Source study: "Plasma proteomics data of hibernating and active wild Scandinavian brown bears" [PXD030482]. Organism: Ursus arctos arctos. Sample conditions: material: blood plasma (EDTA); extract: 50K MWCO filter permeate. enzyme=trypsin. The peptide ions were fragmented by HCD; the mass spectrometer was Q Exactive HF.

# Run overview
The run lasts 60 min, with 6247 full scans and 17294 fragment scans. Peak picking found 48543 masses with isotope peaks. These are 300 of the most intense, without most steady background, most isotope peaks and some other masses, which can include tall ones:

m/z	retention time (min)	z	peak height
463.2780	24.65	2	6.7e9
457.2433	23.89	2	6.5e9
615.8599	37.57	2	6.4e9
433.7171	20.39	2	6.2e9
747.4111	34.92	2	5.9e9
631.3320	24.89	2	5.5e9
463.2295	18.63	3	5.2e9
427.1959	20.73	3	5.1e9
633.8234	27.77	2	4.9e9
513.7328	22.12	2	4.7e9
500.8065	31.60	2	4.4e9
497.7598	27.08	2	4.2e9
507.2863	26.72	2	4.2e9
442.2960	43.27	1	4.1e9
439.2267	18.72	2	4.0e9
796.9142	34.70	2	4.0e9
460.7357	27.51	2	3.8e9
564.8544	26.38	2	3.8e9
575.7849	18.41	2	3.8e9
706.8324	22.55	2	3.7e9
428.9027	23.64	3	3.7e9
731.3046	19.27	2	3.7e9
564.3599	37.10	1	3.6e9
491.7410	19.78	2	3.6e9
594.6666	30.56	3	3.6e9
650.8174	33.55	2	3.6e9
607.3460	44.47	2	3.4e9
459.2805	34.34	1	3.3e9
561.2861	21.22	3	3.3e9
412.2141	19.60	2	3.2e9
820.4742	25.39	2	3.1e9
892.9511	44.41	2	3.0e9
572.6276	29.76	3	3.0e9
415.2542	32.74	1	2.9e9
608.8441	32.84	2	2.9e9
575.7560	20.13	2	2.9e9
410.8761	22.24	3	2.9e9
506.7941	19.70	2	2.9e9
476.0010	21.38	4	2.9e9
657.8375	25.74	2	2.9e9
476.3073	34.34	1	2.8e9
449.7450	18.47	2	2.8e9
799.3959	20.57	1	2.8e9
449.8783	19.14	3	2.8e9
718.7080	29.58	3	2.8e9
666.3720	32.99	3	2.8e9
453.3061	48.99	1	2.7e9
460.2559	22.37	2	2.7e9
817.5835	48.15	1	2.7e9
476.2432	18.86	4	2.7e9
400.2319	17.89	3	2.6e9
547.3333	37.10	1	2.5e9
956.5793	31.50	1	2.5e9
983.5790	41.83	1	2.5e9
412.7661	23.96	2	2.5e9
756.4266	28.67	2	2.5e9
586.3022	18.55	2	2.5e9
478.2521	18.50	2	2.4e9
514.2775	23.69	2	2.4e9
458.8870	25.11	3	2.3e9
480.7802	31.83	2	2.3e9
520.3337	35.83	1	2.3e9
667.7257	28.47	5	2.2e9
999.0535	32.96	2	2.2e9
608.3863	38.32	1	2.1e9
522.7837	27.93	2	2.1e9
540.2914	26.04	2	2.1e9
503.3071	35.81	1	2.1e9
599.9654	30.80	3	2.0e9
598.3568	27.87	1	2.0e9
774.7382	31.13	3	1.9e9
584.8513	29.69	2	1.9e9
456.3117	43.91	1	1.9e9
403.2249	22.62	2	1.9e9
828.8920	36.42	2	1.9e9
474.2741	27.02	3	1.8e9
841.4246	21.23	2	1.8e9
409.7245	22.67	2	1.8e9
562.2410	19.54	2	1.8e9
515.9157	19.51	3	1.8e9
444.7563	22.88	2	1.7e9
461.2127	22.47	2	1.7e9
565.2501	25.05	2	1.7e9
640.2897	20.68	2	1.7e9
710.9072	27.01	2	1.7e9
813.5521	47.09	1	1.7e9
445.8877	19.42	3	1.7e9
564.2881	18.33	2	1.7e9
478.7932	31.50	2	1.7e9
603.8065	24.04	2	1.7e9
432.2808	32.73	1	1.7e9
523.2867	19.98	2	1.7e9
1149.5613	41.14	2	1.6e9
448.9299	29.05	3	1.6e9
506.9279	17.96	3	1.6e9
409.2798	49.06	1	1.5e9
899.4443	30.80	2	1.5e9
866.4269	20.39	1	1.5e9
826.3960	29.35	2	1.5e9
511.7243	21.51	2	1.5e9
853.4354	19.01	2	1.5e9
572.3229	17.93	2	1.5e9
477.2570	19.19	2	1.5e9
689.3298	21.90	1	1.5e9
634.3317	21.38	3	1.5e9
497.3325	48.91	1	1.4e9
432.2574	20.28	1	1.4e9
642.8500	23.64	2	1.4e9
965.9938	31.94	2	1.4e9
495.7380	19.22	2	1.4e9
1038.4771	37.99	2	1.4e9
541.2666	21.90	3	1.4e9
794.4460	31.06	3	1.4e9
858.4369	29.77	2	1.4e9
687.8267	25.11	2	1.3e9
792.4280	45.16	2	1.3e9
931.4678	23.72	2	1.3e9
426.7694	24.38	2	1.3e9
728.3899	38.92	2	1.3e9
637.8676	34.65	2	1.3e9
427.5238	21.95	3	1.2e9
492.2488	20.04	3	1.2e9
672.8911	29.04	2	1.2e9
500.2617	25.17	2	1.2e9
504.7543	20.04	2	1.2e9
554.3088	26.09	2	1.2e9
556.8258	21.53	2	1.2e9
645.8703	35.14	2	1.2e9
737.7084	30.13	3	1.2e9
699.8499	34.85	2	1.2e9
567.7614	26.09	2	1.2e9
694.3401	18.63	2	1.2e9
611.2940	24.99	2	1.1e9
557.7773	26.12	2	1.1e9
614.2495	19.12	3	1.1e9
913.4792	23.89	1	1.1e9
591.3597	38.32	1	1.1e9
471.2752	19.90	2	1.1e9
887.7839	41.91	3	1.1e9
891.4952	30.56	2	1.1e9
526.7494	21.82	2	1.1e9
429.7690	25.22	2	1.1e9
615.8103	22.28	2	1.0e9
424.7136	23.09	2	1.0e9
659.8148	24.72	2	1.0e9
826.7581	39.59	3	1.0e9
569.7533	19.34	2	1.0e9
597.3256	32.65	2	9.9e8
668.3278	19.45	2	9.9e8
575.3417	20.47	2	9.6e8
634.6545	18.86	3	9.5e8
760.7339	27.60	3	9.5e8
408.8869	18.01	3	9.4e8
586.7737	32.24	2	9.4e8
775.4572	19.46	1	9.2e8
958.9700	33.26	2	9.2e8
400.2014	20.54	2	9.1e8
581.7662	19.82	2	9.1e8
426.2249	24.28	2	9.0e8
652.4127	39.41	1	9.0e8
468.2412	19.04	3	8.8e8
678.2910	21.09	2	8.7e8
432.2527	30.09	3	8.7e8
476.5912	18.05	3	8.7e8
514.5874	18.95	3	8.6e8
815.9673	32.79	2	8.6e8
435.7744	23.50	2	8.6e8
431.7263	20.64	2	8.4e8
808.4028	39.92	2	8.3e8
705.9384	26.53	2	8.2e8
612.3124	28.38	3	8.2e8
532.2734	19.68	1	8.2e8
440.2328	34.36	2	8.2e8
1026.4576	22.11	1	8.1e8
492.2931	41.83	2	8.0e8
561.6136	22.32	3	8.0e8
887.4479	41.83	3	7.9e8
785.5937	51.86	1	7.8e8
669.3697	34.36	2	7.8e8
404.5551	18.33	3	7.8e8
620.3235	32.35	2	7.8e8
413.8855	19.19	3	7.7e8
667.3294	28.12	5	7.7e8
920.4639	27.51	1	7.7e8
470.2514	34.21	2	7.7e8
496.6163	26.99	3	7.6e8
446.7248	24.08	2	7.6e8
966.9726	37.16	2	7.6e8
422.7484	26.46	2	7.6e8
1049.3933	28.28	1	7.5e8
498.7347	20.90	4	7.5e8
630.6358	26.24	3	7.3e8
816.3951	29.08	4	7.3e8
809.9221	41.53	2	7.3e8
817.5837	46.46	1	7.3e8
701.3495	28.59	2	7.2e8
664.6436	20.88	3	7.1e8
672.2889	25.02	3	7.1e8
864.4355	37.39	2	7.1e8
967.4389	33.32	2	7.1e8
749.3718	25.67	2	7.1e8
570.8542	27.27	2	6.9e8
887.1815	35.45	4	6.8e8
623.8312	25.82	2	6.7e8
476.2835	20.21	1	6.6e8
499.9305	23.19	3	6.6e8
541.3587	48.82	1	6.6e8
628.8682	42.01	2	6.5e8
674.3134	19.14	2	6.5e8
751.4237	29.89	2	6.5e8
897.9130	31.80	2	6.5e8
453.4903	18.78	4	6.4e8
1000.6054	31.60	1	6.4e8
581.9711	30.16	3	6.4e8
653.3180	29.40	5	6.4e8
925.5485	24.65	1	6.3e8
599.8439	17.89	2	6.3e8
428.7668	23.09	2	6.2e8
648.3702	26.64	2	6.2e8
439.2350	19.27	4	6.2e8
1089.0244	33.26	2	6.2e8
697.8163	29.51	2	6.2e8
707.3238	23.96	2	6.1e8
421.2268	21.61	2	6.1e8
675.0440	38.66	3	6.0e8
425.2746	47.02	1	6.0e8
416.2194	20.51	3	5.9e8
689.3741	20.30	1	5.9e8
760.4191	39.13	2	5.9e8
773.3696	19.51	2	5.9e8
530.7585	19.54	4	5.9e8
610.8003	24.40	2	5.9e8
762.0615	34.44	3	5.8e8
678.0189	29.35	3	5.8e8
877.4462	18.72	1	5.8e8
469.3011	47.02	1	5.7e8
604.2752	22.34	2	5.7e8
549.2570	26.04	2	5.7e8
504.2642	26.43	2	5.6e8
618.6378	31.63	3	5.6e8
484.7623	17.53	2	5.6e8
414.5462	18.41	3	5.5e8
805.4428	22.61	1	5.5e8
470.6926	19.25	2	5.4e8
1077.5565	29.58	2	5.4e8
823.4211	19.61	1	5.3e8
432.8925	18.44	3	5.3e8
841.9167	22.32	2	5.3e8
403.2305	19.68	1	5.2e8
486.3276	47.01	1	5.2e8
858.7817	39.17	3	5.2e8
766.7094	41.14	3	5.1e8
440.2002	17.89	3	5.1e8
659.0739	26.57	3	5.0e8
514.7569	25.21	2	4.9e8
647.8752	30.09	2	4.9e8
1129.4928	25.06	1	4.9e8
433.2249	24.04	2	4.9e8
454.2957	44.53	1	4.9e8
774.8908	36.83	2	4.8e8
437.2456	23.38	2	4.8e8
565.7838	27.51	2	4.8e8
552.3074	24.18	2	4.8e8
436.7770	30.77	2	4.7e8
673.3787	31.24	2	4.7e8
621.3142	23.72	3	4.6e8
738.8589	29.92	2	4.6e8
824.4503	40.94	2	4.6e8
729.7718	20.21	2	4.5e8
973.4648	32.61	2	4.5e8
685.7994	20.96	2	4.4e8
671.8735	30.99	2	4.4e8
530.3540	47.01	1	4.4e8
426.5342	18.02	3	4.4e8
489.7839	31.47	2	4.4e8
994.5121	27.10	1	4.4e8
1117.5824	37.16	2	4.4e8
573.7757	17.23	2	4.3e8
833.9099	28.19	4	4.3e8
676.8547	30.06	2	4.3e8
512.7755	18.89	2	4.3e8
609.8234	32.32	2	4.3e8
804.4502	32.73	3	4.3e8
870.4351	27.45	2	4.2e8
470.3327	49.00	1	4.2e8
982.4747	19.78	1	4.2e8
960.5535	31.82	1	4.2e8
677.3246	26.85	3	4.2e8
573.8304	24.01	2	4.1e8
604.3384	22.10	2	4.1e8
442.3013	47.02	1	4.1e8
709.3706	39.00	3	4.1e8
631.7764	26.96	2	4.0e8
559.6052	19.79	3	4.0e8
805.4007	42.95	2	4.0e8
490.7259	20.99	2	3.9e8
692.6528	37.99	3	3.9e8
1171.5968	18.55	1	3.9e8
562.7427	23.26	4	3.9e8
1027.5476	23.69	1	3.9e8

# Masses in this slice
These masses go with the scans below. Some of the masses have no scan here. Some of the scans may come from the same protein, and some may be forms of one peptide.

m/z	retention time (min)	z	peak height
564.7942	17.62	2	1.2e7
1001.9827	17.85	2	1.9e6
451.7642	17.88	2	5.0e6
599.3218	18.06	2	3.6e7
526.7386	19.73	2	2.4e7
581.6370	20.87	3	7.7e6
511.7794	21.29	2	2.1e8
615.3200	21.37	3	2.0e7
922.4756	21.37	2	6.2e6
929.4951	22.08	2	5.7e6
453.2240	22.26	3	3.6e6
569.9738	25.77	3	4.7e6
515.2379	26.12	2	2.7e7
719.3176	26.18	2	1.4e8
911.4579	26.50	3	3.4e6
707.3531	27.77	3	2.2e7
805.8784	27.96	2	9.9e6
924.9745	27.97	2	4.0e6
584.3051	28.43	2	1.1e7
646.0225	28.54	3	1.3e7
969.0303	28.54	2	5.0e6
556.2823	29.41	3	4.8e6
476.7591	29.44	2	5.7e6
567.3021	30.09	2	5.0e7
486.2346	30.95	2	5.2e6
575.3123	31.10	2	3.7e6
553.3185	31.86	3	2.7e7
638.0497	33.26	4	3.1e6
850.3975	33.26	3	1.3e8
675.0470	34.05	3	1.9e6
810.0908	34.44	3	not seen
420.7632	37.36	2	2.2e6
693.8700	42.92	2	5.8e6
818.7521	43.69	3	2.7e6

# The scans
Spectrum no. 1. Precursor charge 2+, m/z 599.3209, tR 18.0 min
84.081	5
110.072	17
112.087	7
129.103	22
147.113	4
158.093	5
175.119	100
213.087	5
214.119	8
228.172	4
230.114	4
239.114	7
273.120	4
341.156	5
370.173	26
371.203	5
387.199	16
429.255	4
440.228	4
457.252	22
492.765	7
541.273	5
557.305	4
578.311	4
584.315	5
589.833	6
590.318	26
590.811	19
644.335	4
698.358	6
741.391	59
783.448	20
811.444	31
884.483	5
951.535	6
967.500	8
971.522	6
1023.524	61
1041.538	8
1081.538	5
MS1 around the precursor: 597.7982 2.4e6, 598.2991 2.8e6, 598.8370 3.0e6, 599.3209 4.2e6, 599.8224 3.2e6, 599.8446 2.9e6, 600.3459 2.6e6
Sequence: VNSRPSGIPDR (more likely than not, 75%)
Explained peaks: 112.087 = Imm-R-NH3; 158.093 = y1-NH3; 175.119 = y1; 213.087 = internal PD; 214.119 = b2; 273.120 = y2-NH3; 370.173 = y3-NH3; 387.199 = y3; 429.255 = a4; 440.228 = b4-NH3; 457.252 = b4; 492.765 = y9^2; 541.273 = y10-NH3^2; 557.305 = y5; 590.318 = precursor-H2O^2; 590.811 = precursor-NH3^2; 644.335 = y6; 698.358 = b7; 741.391 = y7; 783.448 = a8; 811.444 = b8; 967.500 = y9-NH3; 1023.524 = b10; 1081.538 = y10-NH3

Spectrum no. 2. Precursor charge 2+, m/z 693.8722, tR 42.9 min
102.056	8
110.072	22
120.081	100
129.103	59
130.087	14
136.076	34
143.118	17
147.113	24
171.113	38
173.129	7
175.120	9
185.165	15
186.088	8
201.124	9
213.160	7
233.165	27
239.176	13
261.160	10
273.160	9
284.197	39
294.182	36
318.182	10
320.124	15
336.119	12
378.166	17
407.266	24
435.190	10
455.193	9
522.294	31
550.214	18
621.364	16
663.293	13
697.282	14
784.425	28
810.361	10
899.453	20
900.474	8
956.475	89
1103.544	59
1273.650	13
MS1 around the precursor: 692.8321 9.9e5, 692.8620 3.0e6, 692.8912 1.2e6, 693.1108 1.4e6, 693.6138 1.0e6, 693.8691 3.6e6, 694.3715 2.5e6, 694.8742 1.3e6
Sequence: LGLFGDYVDIFK (almost certain, 99%)
Explained peaks: 120.081 = Imm-F; 129.103 = y1-H2O; 130.087 = y1-NH3; 136.076 = Imm-Y; 143.118 = a2; 147.113 = y1; 171.113 = b2; 233.165 = internal LF-CO; 261.160 = internal LF; 284.197 = b3; 294.182 = y2; 318.182 = internal GLF; 320.124 = internal FGD; 336.119 = internal GDY; 378.166 = internal DYV; 407.266 = y3; 435.190 = internal GDYV; 522.294 = y4; 621.364 = y5; 784.425 = y6; 899.453 = y7; 956.475 = y8; 1103.544 = y9; 1273.650 = y11

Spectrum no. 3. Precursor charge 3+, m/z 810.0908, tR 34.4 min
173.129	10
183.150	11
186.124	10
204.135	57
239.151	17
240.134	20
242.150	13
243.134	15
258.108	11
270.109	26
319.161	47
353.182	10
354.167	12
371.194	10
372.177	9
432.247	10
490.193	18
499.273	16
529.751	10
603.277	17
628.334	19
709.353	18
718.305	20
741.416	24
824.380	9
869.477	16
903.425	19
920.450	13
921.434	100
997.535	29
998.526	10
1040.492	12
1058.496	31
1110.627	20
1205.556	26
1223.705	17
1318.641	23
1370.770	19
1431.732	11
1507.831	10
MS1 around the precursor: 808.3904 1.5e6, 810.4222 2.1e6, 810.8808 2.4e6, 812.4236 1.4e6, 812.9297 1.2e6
Sequence: unidentified

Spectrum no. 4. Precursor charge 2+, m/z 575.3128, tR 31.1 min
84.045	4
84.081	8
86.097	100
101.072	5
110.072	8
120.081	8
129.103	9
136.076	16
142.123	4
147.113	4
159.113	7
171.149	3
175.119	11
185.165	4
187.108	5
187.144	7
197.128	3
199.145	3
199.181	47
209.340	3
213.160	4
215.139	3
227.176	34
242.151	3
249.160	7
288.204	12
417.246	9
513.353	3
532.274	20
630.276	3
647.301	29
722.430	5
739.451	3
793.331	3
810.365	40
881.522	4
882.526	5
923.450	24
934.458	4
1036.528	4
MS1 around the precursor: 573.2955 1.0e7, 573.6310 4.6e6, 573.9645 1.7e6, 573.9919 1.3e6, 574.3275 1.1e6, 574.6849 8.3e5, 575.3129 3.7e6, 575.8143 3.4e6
Sequence: LLIYDNDKR (highly likely, 90%)
Explained peaks: 86.097 = Imm-L/I; 136.076 = Imm-Y; 175.119 = y1; 199.181 = a2; 227.176 = b2; 532.274 = y4; 630.276 = y5-NH3; 647.301 = y5; 793.331 = y6-NH3; 810.365 = y6; 923.450 = y7; 1036.528 = y8

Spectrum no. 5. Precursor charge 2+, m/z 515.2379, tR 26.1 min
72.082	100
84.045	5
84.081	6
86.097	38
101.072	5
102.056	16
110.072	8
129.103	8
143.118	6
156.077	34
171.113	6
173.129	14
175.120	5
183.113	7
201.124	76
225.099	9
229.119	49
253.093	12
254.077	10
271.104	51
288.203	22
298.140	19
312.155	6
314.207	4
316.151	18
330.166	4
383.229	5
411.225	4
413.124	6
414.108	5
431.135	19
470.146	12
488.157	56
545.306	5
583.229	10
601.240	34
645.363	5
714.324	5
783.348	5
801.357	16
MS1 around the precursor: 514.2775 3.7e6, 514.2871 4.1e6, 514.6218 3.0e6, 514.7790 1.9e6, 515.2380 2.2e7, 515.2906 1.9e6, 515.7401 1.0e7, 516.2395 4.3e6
Sequence: VESLLGC[+57.0215]N[+0.9840]H (almost certain, 99%)
Explained peaks: 72.082 = Imm-V; 84.045 = Imm-E-H2O; 86.097 = Imm-L/I; 102.056 = Imm-E; 110.072 = Imm-H; 143.118 = internal LG-CO; 156.077 = y1; 171.113 = internal LG; 201.124 = a2; 229.119 = b2; 253.093 = y2-H2O; 254.077 = y2-NH3; 271.104 = y2; 298.140 = b3-H2O; 312.155 = internal ESL-H2O; 314.207 = internal SLL; 316.151 = b3; 330.166 = internal ESL; 411.225 = b4-H2O; 413.124 = y3-H2O; 414.108 = y3-NH3; 431.135 = y3; 470.146 = y4-H2O; 488.157 = y4; 601.240 = y5; 714.324 = y6; 783.348 = y7-H2O; 801.357 = y7

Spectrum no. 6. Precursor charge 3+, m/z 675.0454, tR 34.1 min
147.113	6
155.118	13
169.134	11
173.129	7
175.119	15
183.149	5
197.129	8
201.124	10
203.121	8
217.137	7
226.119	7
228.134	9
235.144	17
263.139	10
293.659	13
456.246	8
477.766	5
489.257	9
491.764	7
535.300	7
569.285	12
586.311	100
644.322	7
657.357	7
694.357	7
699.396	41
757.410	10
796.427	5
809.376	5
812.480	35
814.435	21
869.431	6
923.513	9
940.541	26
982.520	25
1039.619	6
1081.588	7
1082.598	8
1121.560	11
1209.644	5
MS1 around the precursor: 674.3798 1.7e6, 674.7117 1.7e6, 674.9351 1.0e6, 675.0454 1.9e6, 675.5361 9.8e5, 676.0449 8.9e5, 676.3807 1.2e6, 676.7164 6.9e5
Sequence: LSDKAELGPAVQLLPWQR isolated at M+2 (almost certain, 99%)
Explained peaks: 173.129 = a2; 175.119 = y1; 201.124 = b2; 226.119 = internal GPA; 228.134 = internal VQ; 293.659 = y4^2; 456.246 = b9^2; 489.257 = y3; 491.764 = b10^2; 569.285 = y4-NH3; 586.311 = y4; 644.322 = b6; 699.396 = y5; 757.410 = b7; 796.427 = b8-H2O; 812.480 = y6; 814.435 = b8; 923.513 = y7-NH3; 940.541 = y7; 982.520 = b10; 1081.588 = b11; 1082.598 = b11 M+1; 1209.644 = b12

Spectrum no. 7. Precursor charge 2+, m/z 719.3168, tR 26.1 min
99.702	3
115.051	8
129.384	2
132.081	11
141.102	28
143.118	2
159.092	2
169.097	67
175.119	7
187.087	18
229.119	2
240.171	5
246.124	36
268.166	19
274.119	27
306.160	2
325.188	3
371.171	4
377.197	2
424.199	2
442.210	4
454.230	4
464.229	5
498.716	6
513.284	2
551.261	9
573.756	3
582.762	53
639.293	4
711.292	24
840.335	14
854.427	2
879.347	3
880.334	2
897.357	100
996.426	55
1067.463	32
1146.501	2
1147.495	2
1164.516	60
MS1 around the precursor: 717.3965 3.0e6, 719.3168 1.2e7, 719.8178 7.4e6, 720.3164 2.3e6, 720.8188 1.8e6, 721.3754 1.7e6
Sequence: SWPAVGEC[+57.0215]SSAMR (almost certain, 99%)
Explained peaks: 141.102 = internal PA-CO; 159.092 = Imm-W; 169.097 = internal PA; 175.119 = y1; 246.124 = a2; 268.166 = internal PAV; 274.119 = b2; 306.160 = y2; 325.188 = internal PAVG; 371.171 = b3; 377.197 = y3; 424.199 = b4-H2O; 442.210 = b4; 454.230 = internal PAVGE; 464.229 = y4; 498.716 = y9^2; 551.261 = y5; 573.756 = y11-H2O^2; 582.762 = y11^2; 711.292 = y6; 840.335 = y7; 879.347 = y8-H2O; 880.334 = y8-NH3; 897.357 = y8; 996.426 = y9; 1067.463 = y10; 1146.501 = y11-H2O; 1147.495 = y11-NH3; 1164.516 = y11

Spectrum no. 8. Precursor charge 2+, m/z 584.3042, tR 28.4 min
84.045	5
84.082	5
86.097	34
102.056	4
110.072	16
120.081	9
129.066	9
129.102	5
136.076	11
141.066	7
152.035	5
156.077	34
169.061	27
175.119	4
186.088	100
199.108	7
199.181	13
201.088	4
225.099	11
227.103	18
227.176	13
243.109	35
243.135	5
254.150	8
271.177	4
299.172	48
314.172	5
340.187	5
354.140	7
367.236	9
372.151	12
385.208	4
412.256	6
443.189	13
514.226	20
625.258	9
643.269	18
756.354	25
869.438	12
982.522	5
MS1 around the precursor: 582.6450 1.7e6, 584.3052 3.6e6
Sequence: GQLLLEAAESH (almost certain, 99%)
Explained peaks: 84.045 = Imm-E-H2O; 86.097 = Imm-L/I; 102.056 = Imm-E; 110.072 = Imm-H; 156.077 = y1; 169.061 = b2-NH3; 186.088 = b2; 199.181 = internal LL-CO; 201.088 = internal EA; 225.099 = y2-H2O; 227.176 = internal LL; 243.109 = y2; 243.135 = internal LE; 271.177 = a3; 299.172 = b3; 314.172 = internal LEA; 354.140 = y3-H2O; 372.151 = y3; 385.208 = internal LEAA; 412.256 = b4; 443.189 = y4; 514.226 = y5; 625.258 = y6-H2O; 643.269 = y6; 756.354 = y7; 869.438 = y8; 982.522 = y9

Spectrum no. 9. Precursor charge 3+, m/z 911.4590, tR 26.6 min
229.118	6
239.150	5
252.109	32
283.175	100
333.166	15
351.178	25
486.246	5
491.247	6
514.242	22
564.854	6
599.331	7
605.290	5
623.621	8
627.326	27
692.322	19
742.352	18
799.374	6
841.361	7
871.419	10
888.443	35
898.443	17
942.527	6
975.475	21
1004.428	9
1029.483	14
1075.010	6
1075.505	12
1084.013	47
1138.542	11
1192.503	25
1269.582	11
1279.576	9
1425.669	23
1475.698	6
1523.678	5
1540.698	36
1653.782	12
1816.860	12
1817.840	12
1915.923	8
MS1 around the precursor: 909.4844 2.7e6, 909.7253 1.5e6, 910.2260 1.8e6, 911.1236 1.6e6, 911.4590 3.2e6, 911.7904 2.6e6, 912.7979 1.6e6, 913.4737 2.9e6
Sequence: unknown

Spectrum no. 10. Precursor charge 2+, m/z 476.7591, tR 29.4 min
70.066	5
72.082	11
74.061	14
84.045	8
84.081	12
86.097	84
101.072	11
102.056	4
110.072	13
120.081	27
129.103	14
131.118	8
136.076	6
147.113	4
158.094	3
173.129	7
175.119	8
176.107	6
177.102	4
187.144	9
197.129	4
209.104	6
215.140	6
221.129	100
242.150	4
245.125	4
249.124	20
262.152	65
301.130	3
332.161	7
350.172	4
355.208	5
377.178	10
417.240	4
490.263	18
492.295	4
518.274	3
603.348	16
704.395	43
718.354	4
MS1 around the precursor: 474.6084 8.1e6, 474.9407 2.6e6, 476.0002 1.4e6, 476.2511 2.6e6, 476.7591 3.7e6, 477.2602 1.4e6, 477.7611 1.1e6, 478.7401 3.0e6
Sequence: TFTLLDSR (almost certain, 99%)
Explained peaks: 74.061 = a1; 86.097 = Imm-L/I; 120.081 = Imm-F; 158.094 = y1-NH3; 175.119 = y1; 187.144 = internal TL-CO; 197.129 = internal TL-H2O; 215.140 = internal TL; 221.129 = a2; 245.125 = y2-NH3; 249.124 = b2; 262.152 = y2; 332.161 = b3-H2O; 350.172 = b3; 377.178 = y3; 490.263 = y4; 603.348 = y5; 704.395 = y6

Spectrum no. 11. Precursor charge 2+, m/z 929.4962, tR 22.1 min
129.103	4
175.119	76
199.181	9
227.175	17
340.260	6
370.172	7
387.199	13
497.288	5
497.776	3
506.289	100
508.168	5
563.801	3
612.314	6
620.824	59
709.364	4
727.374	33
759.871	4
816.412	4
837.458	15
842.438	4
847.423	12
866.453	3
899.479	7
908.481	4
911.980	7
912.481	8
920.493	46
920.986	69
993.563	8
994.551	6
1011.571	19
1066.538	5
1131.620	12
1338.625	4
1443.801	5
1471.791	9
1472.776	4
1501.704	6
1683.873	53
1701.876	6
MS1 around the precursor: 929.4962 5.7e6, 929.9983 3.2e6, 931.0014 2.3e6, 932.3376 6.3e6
Sequence: LLIYDNDKRPSGVPDR (almost certain, 99%)
Explained peaks: 175.119 = y1; 199.181 = a2; 227.175 = b2; 340.260 = b3; 370.172 = y3-NH3; 387.199 = y3; 497.288 = y9-H2O^2; 497.776 = y9-NH3^2; 506.289 = y9^2; 508.168 = internal YDND; 563.801 = y10^2; 612.314 = y6-H2O; 620.824 = y11^2; 709.364 = y7-H2O; 727.374 = y7; 759.871 = y13^2; 816.412 = y14^2; 842.438 = b15^2; 847.423 = b7; 866.453 = y8-NH3; 920.493 = precursor-H2O^2; 920.986 = precursor-NH3^2; 993.563 = y9-H2O; 994.551 = y9-NH3; 1011.571 = y9; 1131.620 = b9; 1443.801 = a13; 1471.791 = b13; 1501.704 = y13-NH3; 1683.873 = b15

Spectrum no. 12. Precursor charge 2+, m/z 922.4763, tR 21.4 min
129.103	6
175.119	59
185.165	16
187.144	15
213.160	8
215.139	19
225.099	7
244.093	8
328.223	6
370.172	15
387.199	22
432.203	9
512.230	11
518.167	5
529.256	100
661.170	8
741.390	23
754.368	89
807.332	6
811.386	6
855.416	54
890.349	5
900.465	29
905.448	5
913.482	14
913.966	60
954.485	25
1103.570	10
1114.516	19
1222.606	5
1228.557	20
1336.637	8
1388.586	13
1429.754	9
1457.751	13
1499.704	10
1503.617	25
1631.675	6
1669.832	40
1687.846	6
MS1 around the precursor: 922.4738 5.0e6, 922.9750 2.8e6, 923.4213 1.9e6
Sequence: TIIYNNNNRPSGIPDR (highly likely, 90%)
Explained peaks: 175.119 = y1; 187.144 = a2; 215.139 = b2; 328.223 = b3; 370.172 = y3-NH3; 387.199 = y3; 741.390 = y7; 913.966 = precursor-NH3^2; 1103.570 = b9; 1336.637 = y12-NH3; 1429.754 = a13; 1457.751 = b13; 1499.704 = y13-NH3; 1669.832 = b15

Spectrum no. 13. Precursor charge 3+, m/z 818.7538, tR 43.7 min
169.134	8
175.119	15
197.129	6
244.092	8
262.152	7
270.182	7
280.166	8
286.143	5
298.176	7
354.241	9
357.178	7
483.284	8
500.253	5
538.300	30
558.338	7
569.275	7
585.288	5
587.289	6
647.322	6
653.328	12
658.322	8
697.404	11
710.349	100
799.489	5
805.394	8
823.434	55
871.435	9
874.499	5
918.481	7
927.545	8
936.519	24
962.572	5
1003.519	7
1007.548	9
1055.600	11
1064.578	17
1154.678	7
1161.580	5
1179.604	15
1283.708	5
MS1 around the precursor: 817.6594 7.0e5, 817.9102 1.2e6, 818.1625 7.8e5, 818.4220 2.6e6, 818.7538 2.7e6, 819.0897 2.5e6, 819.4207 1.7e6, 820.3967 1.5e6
Sequence: ASPVTMAFLN[+0.9840]GALDGALLGDYLSR isolated at M+1 (highly likely, 90%)
Explained peaks: 169.134 = internal PV-CO; 175.119 = y1; 197.129 = internal PV; 244.092 = internal N[+0.9840]GA; 262.152 = y2; 280.166 = internal PVT-H2O; 286.143 = internal LN[+0.9840]G; 298.176 = internal PVT; 357.178 = internal LN[+0.9840]GA; 500.253 = internal PVTMA; 538.300 = y4; 569.275 = b6-H2O; 587.289 = b6; 647.322 = internal PVTMAF; 653.328 = y5; 658.322 = b7; 710.349 = y6; 805.394 = b8; 823.434 = y7; 918.481 = b9; 936.519 = y8; 1007.548 = y9; 1064.578 = y10; 1179.604 = y11

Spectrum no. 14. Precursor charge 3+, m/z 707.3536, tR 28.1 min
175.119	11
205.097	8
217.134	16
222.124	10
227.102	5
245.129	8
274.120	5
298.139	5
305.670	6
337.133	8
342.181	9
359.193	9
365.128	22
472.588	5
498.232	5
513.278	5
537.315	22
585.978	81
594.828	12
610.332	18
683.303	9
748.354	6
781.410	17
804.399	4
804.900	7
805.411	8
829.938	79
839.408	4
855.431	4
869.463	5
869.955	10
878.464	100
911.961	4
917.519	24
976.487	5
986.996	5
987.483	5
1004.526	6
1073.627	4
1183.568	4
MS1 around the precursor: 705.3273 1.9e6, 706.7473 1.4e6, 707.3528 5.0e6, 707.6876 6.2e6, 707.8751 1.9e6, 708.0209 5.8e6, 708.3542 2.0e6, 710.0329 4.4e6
Sequence: FGC[+57.0215]PPFPEDRPPLPPPGSR (almost certain, 99%)
Explained peaks: 175.119 = y1; 205.097 = b2; 217.134 = internal PF-CO; 227.102 = internal PE; 245.129 = internal PF; 305.670 = y6^2; 337.133 = a3; 342.181 = internal PPF; 365.128 = b3; 498.232 = internal PEDR; 513.278 = y5; 537.315 = y10^2; 585.978 = y16^3; 594.828 = y11^2; 610.332 = y6; 683.303 = internal PPFPED; 781.410 = y14^2; 829.938 = y15^2; 869.463 = y16-H2O^2; 869.955 = y16-NH3^2; 878.464 = y16^2; 917.519 = y9; 986.996 = y18^2; 1073.627 = y10

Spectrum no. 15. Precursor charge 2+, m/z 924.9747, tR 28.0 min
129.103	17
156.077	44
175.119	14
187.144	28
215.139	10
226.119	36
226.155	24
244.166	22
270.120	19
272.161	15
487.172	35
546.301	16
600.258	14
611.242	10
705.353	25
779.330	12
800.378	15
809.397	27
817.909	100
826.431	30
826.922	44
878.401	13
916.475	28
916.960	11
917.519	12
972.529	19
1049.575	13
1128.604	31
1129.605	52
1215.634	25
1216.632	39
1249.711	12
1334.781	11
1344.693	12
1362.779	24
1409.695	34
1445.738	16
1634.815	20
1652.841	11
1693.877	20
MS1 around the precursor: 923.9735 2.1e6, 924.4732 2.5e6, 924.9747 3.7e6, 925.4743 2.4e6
Sequence: TLPQPQRVESLLGC[+57.0215]NH (highly likely, 90%)
Explained peaks: 156.077 = y1; 187.144 = a2; 215.139 = b2; 226.119 = internal PQ; 270.120 = y2; 487.172 = y4; 600.258 = y5; 705.353 = y12^2; 800.378 = y7; 809.397 = y14-NH3^2; 817.909 = y14^2; 1049.575 = b9; 1334.781 = a12; 1362.779 = b12; 1409.695 = y12; 1634.815 = y14; 1693.877 = b15

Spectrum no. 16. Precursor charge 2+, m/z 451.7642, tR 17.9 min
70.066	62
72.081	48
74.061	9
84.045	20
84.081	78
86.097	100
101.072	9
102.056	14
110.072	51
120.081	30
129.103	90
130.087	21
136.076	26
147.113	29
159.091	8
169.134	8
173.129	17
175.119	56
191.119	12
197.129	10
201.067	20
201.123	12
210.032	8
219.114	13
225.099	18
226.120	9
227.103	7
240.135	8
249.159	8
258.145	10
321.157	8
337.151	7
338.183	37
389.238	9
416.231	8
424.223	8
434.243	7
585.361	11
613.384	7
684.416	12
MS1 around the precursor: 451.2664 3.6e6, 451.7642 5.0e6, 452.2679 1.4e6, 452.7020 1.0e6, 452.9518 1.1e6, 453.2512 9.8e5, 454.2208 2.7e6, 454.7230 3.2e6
Sequence: FAANVKPR (highly likely, 90%)
Explained peaks: 70.066 = Imm-P; 72.081 = Imm-V; 84.081 = Imm-K-NH3; 120.081 = Imm-F; 175.119 = y1; 191.119 = a2; 219.114 = b2; 613.384 = y5; 684.416 = y6

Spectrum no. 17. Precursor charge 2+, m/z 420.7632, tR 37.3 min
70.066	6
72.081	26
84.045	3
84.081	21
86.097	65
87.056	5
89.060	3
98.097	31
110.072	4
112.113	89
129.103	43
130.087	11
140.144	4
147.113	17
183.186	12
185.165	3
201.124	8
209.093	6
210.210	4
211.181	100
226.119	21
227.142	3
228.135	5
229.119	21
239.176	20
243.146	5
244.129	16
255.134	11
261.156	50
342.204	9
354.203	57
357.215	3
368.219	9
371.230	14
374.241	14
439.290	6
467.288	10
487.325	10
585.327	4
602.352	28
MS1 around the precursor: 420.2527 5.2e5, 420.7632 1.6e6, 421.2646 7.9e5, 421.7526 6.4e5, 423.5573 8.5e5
Sequence: [+26.0157]-VLDLINK (highly likely, 90%)
Explained peaks: 72.081 = Imm-V; 84.081 = Imm-K-NH3; 86.097 = Imm-L/I; 87.056 = Imm-N; 98.097 = a1; 129.103 = y1-H2O; 130.087 = y1-NH3; 147.113 = y1; 201.124 = internal LD-CO; 211.181 = a2; 228.135 = internal IN; 229.119 = internal LD; 239.176 = b2; 243.146 = y2-H2O; 244.129 = y2-NH3; 261.156 = y2; 342.204 = internal LDL; 354.203 = b3; 357.215 = y3-NH3; 374.241 = y3; 439.290 = a4; 467.288 = b4; 487.325 = y4; 585.327 = y5-NH3; 602.352 = y5

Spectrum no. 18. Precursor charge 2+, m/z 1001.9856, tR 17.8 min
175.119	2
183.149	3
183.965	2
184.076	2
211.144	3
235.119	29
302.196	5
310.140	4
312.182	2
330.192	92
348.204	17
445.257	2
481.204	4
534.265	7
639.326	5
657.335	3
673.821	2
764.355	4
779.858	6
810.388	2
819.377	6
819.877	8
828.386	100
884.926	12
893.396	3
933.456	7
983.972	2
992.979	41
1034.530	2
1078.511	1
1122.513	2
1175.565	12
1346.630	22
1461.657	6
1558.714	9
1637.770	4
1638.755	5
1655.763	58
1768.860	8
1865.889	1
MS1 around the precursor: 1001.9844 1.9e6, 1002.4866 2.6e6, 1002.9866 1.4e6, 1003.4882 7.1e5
Sequence: HPLPPDGNPGKETEGGSGTR (almost certain, 99%)
Explained peaks: 175.119 = y1; 183.149 = internal PL-CO; 211.144 = internal PL; 235.119 = b2; 310.140 = internal PPD; 330.192 = b3-H2O; 348.204 = b3; 445.257 = b4; 481.204 = internal PPDGN; 534.265 = y6; 639.326 = b6-H2O; 657.335 = b6; 673.821 = y14^2; 764.355 = y8; 779.858 = y16^2; 810.388 = b8-H2O; 819.377 = y17-H2O^2; 819.877 = y17-NH3^2; 884.926 = y18^2; 893.396 = y9; 933.456 = y19^2; 992.979 = precursor-H2O^2; 1078.511 = y11; 1175.565 = y12; 1346.630 = y14; 1461.657 = y15; 1558.714 = y16; 1637.770 = y17-H2O; 1638.755 = y17-NH3; 1655.763 = y17; 1768.860 = y18; 1865.889 = y19

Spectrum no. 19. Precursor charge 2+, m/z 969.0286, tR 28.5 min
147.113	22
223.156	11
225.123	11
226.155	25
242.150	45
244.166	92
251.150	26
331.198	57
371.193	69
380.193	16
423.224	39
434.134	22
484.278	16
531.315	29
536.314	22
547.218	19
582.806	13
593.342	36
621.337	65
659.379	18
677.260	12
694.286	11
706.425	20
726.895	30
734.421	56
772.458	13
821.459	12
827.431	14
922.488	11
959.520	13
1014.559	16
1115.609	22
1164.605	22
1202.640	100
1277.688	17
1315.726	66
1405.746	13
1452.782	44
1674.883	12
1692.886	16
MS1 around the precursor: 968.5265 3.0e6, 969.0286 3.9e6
Sequence: LQELHLSTNQLQSLSPK isolated at M+1 (almost certain, 99%)
Explained peaks: 147.113 = y1; 223.156 = internal LH-CO; 225.123 = b2-NH3; 226.155 = y2-H2O; 242.150 = b2; 244.166 = y2; 251.150 = internal LH; 331.198 = y3; 371.193 = b3; 380.193 = internal ELH; 484.278 = b4; 531.315 = y5; 582.806 = b10^2; 593.342 = a5; 621.337 = b5; 659.379 = y6; 706.425 = a6; 726.895 = y13^2; 734.421 = b6; 772.458 = y7; 821.459 = b7; 959.520 = precursor-H2O^2; 1014.559 = y9; 1115.609 = y10; 1164.605 = b10; 1202.640 = y11; 1277.688 = b11; 1315.726 = y12; 1405.746 = b12; 1452.782 = y13; 1674.883 = b15-H2O; 1692.886 = b15

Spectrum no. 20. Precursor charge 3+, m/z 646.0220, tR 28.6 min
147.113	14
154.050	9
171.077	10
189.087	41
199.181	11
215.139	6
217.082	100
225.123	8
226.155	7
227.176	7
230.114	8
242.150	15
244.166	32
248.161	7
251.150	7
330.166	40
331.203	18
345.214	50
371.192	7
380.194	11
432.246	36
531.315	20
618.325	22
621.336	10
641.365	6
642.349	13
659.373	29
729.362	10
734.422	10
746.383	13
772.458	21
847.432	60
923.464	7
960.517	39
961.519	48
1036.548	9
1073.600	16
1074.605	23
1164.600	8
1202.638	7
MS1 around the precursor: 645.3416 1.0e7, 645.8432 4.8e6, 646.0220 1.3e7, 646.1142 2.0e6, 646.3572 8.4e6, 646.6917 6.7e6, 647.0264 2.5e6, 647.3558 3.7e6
Sequence: LQELHLSTNQLQSLSPK (almost certain, 99%)
Explained peaks: 147.113 = y1; 225.123 = b2-NH3; 226.155 = y2-H2O; 242.150 = b2; 244.166 = y2; 371.192 = b3; 380.194 = internal ELH; 531.315 = y5; 621.336 = b5; 641.365 = y6-H2O; 642.349 = y6-NH3; 659.373 = y6; 734.422 = b6; 772.458 = y7; 1036.548 = b9; 1164.600 = b10; 1202.638 = y11

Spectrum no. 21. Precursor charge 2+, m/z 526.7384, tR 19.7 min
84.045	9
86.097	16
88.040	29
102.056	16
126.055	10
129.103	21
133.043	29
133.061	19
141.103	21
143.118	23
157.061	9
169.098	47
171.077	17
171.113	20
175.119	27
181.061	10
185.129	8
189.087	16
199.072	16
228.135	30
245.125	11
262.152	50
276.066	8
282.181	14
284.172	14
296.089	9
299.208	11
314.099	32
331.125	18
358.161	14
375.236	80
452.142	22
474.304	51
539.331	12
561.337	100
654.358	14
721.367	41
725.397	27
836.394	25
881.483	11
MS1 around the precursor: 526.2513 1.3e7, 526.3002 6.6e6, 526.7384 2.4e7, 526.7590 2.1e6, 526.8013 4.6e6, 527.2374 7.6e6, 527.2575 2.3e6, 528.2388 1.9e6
Sequence: ESDC[+57.0215]SVLSR (almost certain, 99%)
Explained peaks: 84.045 = Imm-E-H2O; 86.097 = Imm-L/I; 88.040 = Imm-D; 102.056 = a1; 133.043 = Imm-C(cam); 175.119 = y1; 189.087 = a2; 199.072 = b2-H2O; 245.125 = y2-NH3; 262.152 = y2; 276.066 = internal DC[+57.0215]; 314.099 = b3-H2O; 375.236 = y3; 474.304 = y4; 561.337 = y5; 721.367 = y6; 836.394 = y7

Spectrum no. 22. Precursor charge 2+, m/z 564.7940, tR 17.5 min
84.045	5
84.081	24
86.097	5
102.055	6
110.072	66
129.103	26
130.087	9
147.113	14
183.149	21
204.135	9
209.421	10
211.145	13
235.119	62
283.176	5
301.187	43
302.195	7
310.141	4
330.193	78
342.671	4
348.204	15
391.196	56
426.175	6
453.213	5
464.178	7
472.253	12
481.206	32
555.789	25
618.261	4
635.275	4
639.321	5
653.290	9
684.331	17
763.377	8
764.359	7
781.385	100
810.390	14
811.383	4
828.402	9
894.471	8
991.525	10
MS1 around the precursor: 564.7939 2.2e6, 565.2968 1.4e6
Relative to scan 18, the neutral mass is about 874.38 Da lighter. Recurring here: that scan's b2 and b3. Moved by the same mass, divided by the ion's charge: that scan's y11 to 204.135 (y2 here), y12 to 301.187 (y3 here), y14 to 472.253 (y5 here), y16 to 684.331 (y7 here), y16^2 to 342.671 (y7^2 here).
Sequence: HPLPPDGNPGK (almost certain, 99%)
Explained peaks: 84.081 = Imm-K-NH3; 86.097 = Imm-L/I; 110.072 = Imm-H; 129.103 = y1-H2O; 130.087 = y1-NH3; 147.113 = y1; 183.149 = internal PL-CO; 204.135 = y2; 211.145 = internal PL; 235.119 = b2; 283.176 = y3-H2O; 301.187 = y3; 310.141 = internal PPD; 330.193 = b3-H2O; 342.671 = y7^2; 348.204 = b3; 391.196 = y8^2; 472.253 = y5; 481.206 = internal PPDGN; 555.789 = precursor-H2O^2; 639.321 = b6-H2O; 684.331 = y7; 763.377 = y8-H2O; 764.359 = y8-NH3; 781.385 = y8; 810.390 = b8-H2O; 811.383 = b8-NH3; 828.402 = b8; 894.471 = y9; 991.525 = y10

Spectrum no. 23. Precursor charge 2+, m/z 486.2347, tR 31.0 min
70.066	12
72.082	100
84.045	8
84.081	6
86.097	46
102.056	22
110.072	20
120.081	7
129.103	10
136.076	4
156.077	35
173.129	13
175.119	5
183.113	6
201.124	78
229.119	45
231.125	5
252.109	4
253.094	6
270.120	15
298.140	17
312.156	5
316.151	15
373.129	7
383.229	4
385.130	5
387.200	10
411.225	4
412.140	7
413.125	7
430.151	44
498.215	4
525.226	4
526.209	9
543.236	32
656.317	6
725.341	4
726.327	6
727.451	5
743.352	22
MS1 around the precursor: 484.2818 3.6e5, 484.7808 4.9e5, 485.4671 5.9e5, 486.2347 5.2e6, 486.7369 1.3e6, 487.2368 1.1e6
Relative to scan 5, this peptide measures about 58.01 Da lighter. Shared peaks include scan 5's b2, b3 and y1. Moved by the same mass: that scan's y3 to 373.129, y4 to 430.151, y5 to 543.236, y6 to 656.317, y7 to 743.352.
Sequence: VESLLGCNH (almost certain, 99%)
Explained peaks: 72.082 = Imm-V; 84.045 = Imm-E-H2O; 86.097 = Imm-L/I; 102.056 = Imm-E; 110.072 = Imm-H; 156.077 = y1; 201.124 = a2; 229.119 = b2; 252.109 = y2-H2O; 253.094 = y2-NH3; 270.120 = y2; 298.140 = b3-H2O; 316.151 = b3; 373.129 = y3; 411.225 = b4-H2O; 412.140 = y4-H2O; 413.125 = y4-NH3; 430.151 = y4; 526.209 = y5-NH3; 543.236 = y5; 656.317 = y6; 725.341 = y7-H2O; 726.327 = y7-NH3; 743.352 = y7

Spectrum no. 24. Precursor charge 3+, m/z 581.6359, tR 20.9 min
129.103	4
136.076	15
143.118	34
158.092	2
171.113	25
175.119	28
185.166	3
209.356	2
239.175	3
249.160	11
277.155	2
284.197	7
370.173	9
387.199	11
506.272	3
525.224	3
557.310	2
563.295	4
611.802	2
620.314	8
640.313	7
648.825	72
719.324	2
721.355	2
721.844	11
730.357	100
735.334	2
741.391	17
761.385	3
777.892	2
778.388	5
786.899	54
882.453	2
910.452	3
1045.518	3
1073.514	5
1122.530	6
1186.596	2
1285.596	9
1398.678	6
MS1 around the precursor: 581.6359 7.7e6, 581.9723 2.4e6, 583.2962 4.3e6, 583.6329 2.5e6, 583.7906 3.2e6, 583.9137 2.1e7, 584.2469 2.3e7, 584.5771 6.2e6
Against scan 12, this peptide measures about 101.05 Da lighter. Shared peaks include scan 12's y1, y3 and y7.
Sequence: IIYNNNNRPSGIPDR (almost certain, 99%)
Explained peaks: 136.076 = Imm-Y; 158.092 = y1-NH3; 175.119 = y1; 370.173 = y3-NH3; 387.199 = y3; 506.272 = y9^2; 557.310 = y5; 563.295 = y10^2; 611.802 = y11-NH3^2; 620.314 = y11^2; 741.391 = y7; 1186.596 = b10

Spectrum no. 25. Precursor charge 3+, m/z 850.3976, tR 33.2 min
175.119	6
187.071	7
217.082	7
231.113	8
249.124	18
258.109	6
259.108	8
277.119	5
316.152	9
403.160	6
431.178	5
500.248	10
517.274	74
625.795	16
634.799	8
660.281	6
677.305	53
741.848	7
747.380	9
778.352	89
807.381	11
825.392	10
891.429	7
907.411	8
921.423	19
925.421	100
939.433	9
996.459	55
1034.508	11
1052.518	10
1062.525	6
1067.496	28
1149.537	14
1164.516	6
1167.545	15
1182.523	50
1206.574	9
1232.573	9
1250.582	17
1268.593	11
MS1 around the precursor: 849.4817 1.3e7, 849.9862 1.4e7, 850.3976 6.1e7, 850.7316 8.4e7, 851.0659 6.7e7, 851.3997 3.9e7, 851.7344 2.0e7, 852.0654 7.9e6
Sequence: EFGSPHGINLDTVDAAFTC[+57.0215]PGTSR (almost certain, 99%)
Explained peaks: 175.119 = y1; 187.071 = internal DA; 217.082 = internal DT; 249.124 = a2; 258.109 = internal DAA; 259.108 = b2-H2O; 277.119 = b2; 316.152 = internal DTV; 403.160 = b4-H2O; 431.178 = internal DTVD; 500.248 = y5-NH3; 517.274 = y5; 625.795 = b12-H2O^2; 634.799 = b12^2; 660.281 = y6-NH3; 677.305 = y6; 741.848 = b14^2; 778.352 = y7; 807.381 = b8-H2O; 825.392 = b8; 907.411 = y8-H2O; 921.423 = b9-H2O; 925.421 = y8; 939.433 = b9; 996.459 = y9; 1034.508 = b10-H2O; 1052.518 = b10; 1067.496 = y10; 1149.537 = b11-H2O; 1164.516 = y11-H2O; 1167.545 = b11; 1182.523 = y11; 1250.582 = b12-H2O; 1268.593 = b12

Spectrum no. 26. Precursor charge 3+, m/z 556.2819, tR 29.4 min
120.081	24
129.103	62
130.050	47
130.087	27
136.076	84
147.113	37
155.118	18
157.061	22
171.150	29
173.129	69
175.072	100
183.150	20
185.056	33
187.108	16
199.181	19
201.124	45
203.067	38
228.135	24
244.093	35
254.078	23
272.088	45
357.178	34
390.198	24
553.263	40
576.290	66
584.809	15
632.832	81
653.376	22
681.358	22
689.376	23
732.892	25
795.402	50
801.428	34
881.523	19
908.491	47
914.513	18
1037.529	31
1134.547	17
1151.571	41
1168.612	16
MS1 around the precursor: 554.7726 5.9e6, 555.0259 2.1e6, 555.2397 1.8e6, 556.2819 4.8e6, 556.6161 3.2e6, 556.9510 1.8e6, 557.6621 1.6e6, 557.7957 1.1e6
Sequence: DSSLLNELNKYNEK (almost certain, 99%)
Explained peaks: 129.103 = y1-H2O; 130.087 = y1-NH3; 136.076 = Imm-Y; 147.113 = y1; 173.129 = internal SL-CO; 175.072 = a2; 185.056 = b2-H2O; 201.124 = internal SL; 203.067 = b2; 228.135 = internal LN; 244.093 = internal NE; 272.088 = b3-H2O; 357.178 = internal LNE; 390.198 = y3; 553.263 = y4; 576.290 = y9^2; 632.832 = y10^2; 681.358 = y5; 689.376 = y11^2; 732.892 = y12^2; 795.402 = y6; 908.491 = y7; 1037.529 = y8; 1134.547 = y9-NH3; 1151.571 = y9

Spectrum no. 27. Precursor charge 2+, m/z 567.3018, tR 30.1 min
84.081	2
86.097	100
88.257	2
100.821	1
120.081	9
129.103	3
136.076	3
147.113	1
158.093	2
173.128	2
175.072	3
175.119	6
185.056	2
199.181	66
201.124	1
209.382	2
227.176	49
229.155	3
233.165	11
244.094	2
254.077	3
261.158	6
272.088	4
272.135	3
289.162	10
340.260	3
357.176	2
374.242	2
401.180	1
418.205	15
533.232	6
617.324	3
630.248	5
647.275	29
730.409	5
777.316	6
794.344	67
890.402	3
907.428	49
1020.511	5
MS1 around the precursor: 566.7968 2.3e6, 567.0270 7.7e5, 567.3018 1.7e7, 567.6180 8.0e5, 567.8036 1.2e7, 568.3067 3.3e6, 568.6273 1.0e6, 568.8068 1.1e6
Sequence: DSSLLNELNK isolated at M+1 (more likely than not, 70%) or LIGLTMTDNR (less likely, 10%)
Explained peaks for the first candidate: 84.081 = Imm-K-NH3; 86.097 = Imm-L/I; 129.103 = y1-H2O; 147.113 = y1; 175.072 = a2; 185.056 = b2-H2O; 261.158 = y2; 272.088 = b3-H2O; 357.176 = internal LNE; 374.242 = y3; 617.324 = y5; 730.409 = y6

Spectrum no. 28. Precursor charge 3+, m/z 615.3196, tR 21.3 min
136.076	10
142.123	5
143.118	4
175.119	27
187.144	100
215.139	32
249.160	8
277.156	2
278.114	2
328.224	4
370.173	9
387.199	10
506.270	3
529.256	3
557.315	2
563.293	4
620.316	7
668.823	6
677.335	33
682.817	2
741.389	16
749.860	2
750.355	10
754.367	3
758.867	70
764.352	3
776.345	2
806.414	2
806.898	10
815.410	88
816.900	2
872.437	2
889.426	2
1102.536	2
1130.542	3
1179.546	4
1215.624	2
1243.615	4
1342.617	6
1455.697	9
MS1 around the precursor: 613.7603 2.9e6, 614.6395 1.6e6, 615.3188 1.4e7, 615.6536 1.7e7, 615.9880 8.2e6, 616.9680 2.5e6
Same neutral mass as scan 12, in a different charge state and at about the same time. Shared peaks include that scan's b2, b3, y1, y3 and y7.
Sequence: TIIYNNNNRPSGIPDR (almost certain, 99%)
Explained peaks: 136.076 = Imm-Y; 175.119 = y1; 187.144 = a2; 215.139 = b2; 249.160 = internal IY-CO; 277.156 = internal IY; 278.114 = internal YN; 328.224 = b3; 370.173 = y3-NH3; 387.199 = y3; 506.270 = y9^2; 563.293 = y10^2; 620.316 = y11^2; 668.823 = y12-NH3^2; 677.335 = y12^2; 741.389 = y7; 749.860 = y13-H2O^2; 750.355 = y13-NH3^2; 758.867 = y13^2; 806.898 = y14-NH3^2; 815.410 = y14^2

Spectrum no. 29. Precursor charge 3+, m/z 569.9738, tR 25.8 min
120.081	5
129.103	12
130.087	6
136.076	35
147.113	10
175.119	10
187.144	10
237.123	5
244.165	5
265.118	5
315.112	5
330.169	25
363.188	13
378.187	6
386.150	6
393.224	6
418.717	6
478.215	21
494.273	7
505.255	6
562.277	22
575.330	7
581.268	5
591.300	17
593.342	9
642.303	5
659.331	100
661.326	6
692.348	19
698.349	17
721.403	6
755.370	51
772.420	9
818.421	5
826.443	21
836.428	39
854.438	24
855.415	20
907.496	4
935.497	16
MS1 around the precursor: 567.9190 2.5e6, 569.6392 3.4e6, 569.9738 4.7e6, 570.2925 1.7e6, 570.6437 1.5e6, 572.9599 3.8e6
Sequence: AALHTVQDVLPGC[+57.0215]AVR isolated at M+1 (almost certain, 99%)
Explained peaks: 175.119 = y1; 315.112 = internal PGC[+57.0215]; 330.169 = y6^2; 386.150 = internal PGC[+57.0215]A; 393.224 = b4; 418.717 = b8^2; 494.273 = b5; 505.255 = y4; 562.277 = y5; 575.330 = b6-H2O; 593.342 = b6; 642.303 = y6-NH3; 659.331 = y6; 721.403 = b7; 772.420 = y7; 836.428 = b8; 907.496 = a9; 935.497 = b9

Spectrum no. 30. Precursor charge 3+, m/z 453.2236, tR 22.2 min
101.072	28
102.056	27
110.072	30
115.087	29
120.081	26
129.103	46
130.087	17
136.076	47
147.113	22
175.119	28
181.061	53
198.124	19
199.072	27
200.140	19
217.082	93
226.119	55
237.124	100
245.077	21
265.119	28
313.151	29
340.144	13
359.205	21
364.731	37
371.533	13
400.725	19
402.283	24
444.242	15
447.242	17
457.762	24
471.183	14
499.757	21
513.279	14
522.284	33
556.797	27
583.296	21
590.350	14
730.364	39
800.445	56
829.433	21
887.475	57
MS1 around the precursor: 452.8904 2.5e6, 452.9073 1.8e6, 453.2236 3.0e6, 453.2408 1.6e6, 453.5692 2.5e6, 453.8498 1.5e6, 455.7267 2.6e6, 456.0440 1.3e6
Sequence: TYTYVFSHPSR (almost certain, 99%)
Explained peaks: 110.072 = Imm-H; 120.081 = Imm-F; 136.076 = Imm-Y; 175.119 = y1; 237.124 = a2; 265.119 = b2; 359.205 = y3; 583.296 = y5; 730.364 = y6; 829.433 = y7

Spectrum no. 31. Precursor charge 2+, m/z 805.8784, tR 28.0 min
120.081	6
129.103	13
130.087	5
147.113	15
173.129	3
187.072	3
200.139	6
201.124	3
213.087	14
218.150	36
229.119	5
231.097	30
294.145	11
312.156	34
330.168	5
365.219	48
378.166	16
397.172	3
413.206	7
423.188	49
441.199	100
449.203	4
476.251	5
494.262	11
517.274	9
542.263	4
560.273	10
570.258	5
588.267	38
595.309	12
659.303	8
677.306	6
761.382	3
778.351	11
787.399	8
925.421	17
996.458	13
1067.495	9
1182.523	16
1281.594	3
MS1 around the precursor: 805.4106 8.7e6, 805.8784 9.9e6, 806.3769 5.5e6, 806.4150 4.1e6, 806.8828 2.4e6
Relative to scan 25, the neutral mass is about 938.43 Da lighter. Shared peaks include scan 25's y5, y6, y7, y8, y9, y10 and y11. Moved by the same mass: scan 25's b11 to 229.119 (b2 here), b12 to 330.168 (b3 here).
Sequence: LDTVDAAFTC[+57.0215]PGTSR (almost certain, 99%)
Explained peaks: 120.081 = Imm-F; 201.124 = a2; 229.119 = b2; 312.156 = b3-H2O; 330.168 = b3; 517.274 = y5; 677.306 = y6; 778.351 = y7; 925.421 = y8; 996.458 = y9; 1067.495 = y10; 1182.523 = y11; 1281.594 = y12

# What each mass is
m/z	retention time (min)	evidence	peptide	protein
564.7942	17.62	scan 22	HPLPPDGNPGK	HPX
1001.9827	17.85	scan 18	HPLPPDGNPGKETEGGSGTR	HPX
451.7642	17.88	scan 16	FAANVKPR	PGLYRP2
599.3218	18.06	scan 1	VNSRPSGIPDR (uncertain)	-
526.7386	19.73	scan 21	ESDC[+57.0215]SVLSR	HRG
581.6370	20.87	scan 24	IIYNNNNRPSGIPDR	Ig-like domain-containing protein (A0A452QAA2)
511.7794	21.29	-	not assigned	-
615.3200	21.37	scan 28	TIIYNNNNRPSGIPDR	Ig-like domain-containing protein (A0A452QAA2)
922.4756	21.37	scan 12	TIIYNNNNRPSGIPDR	Ig-like domain-containing protein (A0A452QAA2)
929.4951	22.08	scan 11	LLIYDNDKRPSGVPDR	Ig-like domain-containing protein (A0A452QHI1)
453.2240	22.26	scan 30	TYTYVFSHPSR	CEL
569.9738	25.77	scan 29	AALHTVQDVLPGC[+57.0215]AVR isolated at M+1	PGLYRP2
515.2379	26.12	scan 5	VESLLGC[+57.0215]N[+0.9840]H	HPX
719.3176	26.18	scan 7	SWPAVGEC[+57.0215]SSAMR	HPX
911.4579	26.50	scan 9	not assigned	-
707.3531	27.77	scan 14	FGC[+57.0215]PPFPEDRPPLPPPGSR	HRG
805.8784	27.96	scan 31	LDTVDAAFTC[+57.0215]PGTSR	HPX
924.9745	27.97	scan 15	TLPQPQRVESLLGC[+57.0215]NH	HPX
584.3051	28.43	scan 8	GQLLLEAAESH	LRG1
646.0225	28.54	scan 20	LQELHLSTNQLQSLSPK	LRG1
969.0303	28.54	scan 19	LQELHLSTNQLQSLSPK isolated at M+1	LRG1
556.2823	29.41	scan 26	DSSLLNELNKYNEK	C8A
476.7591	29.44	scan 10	TFTLLDSR	PGLYRP2
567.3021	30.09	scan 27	DSSLLNELNK isolated at M+1 (uncertain)	C8A, if the peptide is right
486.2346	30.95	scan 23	VESLLGCNH	HPX
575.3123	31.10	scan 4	LLIYDNDKR	Ig-like domain-containing protein (A0A452QHI1)
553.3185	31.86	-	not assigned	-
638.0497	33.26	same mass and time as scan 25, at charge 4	EFGSPHGINLDTVDAAFTC[+57.0215]PGTSR	HPX
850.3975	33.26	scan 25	EFGSPHGINLDTVDAAFTC[+57.0215]PGTSR	HPX
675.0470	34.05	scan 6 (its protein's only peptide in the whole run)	LSDKAELGPAVQLLPWQR isolated at M+2	CFD (rests on one peptide)
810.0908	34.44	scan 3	not assigned	-
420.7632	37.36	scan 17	[+26.0157]-VLDLINK	HRG
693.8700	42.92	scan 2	LGLFGDYVDIFK	CEL
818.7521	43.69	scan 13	ASPVTMAFLN[+0.9840]GALDGALLGDYLSR isolated at M+1	PGLYRP2

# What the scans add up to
- Scans 2 and 30: 2 peptides of Carboxylic ester hydrolase (CEL, A0A452SHZ1, Ursus americanus). These scans cover residues 40-51 and 433-443 of its 599 residues.
- Scans 4 and 11: 2 peptides of Ig-like domain-containing protein (A0A452QHI1, Ursus americanus). These scans cover residues 66-81 of its 153 residues.
- Scans 5, 7, 15, 18, 22, 23, 25 and 31: 7 peptides of Hemopexin (HPX, A0A452SJY2, Ursus americanus). These scans cover residues 24-43, 183-195, 350-373 and 449-464 of its 464 residues.
- Scans 8, 19 and 20: 2 peptides of Leucine rich alpha-2-glycoprotein 1 (LRG1, A0A452RY42, Ursus americanus). These scans cover residues 101-117 and 344-354 of its 354 residues.
- Scans 10, 13, 16 and 29: 4 peptides of N-acetylmuramoyl-L-alanine amidase (PGLYRP2, A0A8M1FXX5, Ursus maritimus). These scans cover residues 250-281, 487-502 and 538-545 of its 569 residues.
- Scans 12, 24 and 28: 2 peptides of Ig-like domain-containing protein (A0A452QAA2, Ursus americanus). These scans cover residues 67-82 of its 250 residues.
- Scans 14, 17 and 21: 3 peptides of Histidine-rich glycoprotein (HRG, A0A452RLF2, Ursus americanus). These scans cover residues 37-43, 78-86 and 292-310 of its 557 residues.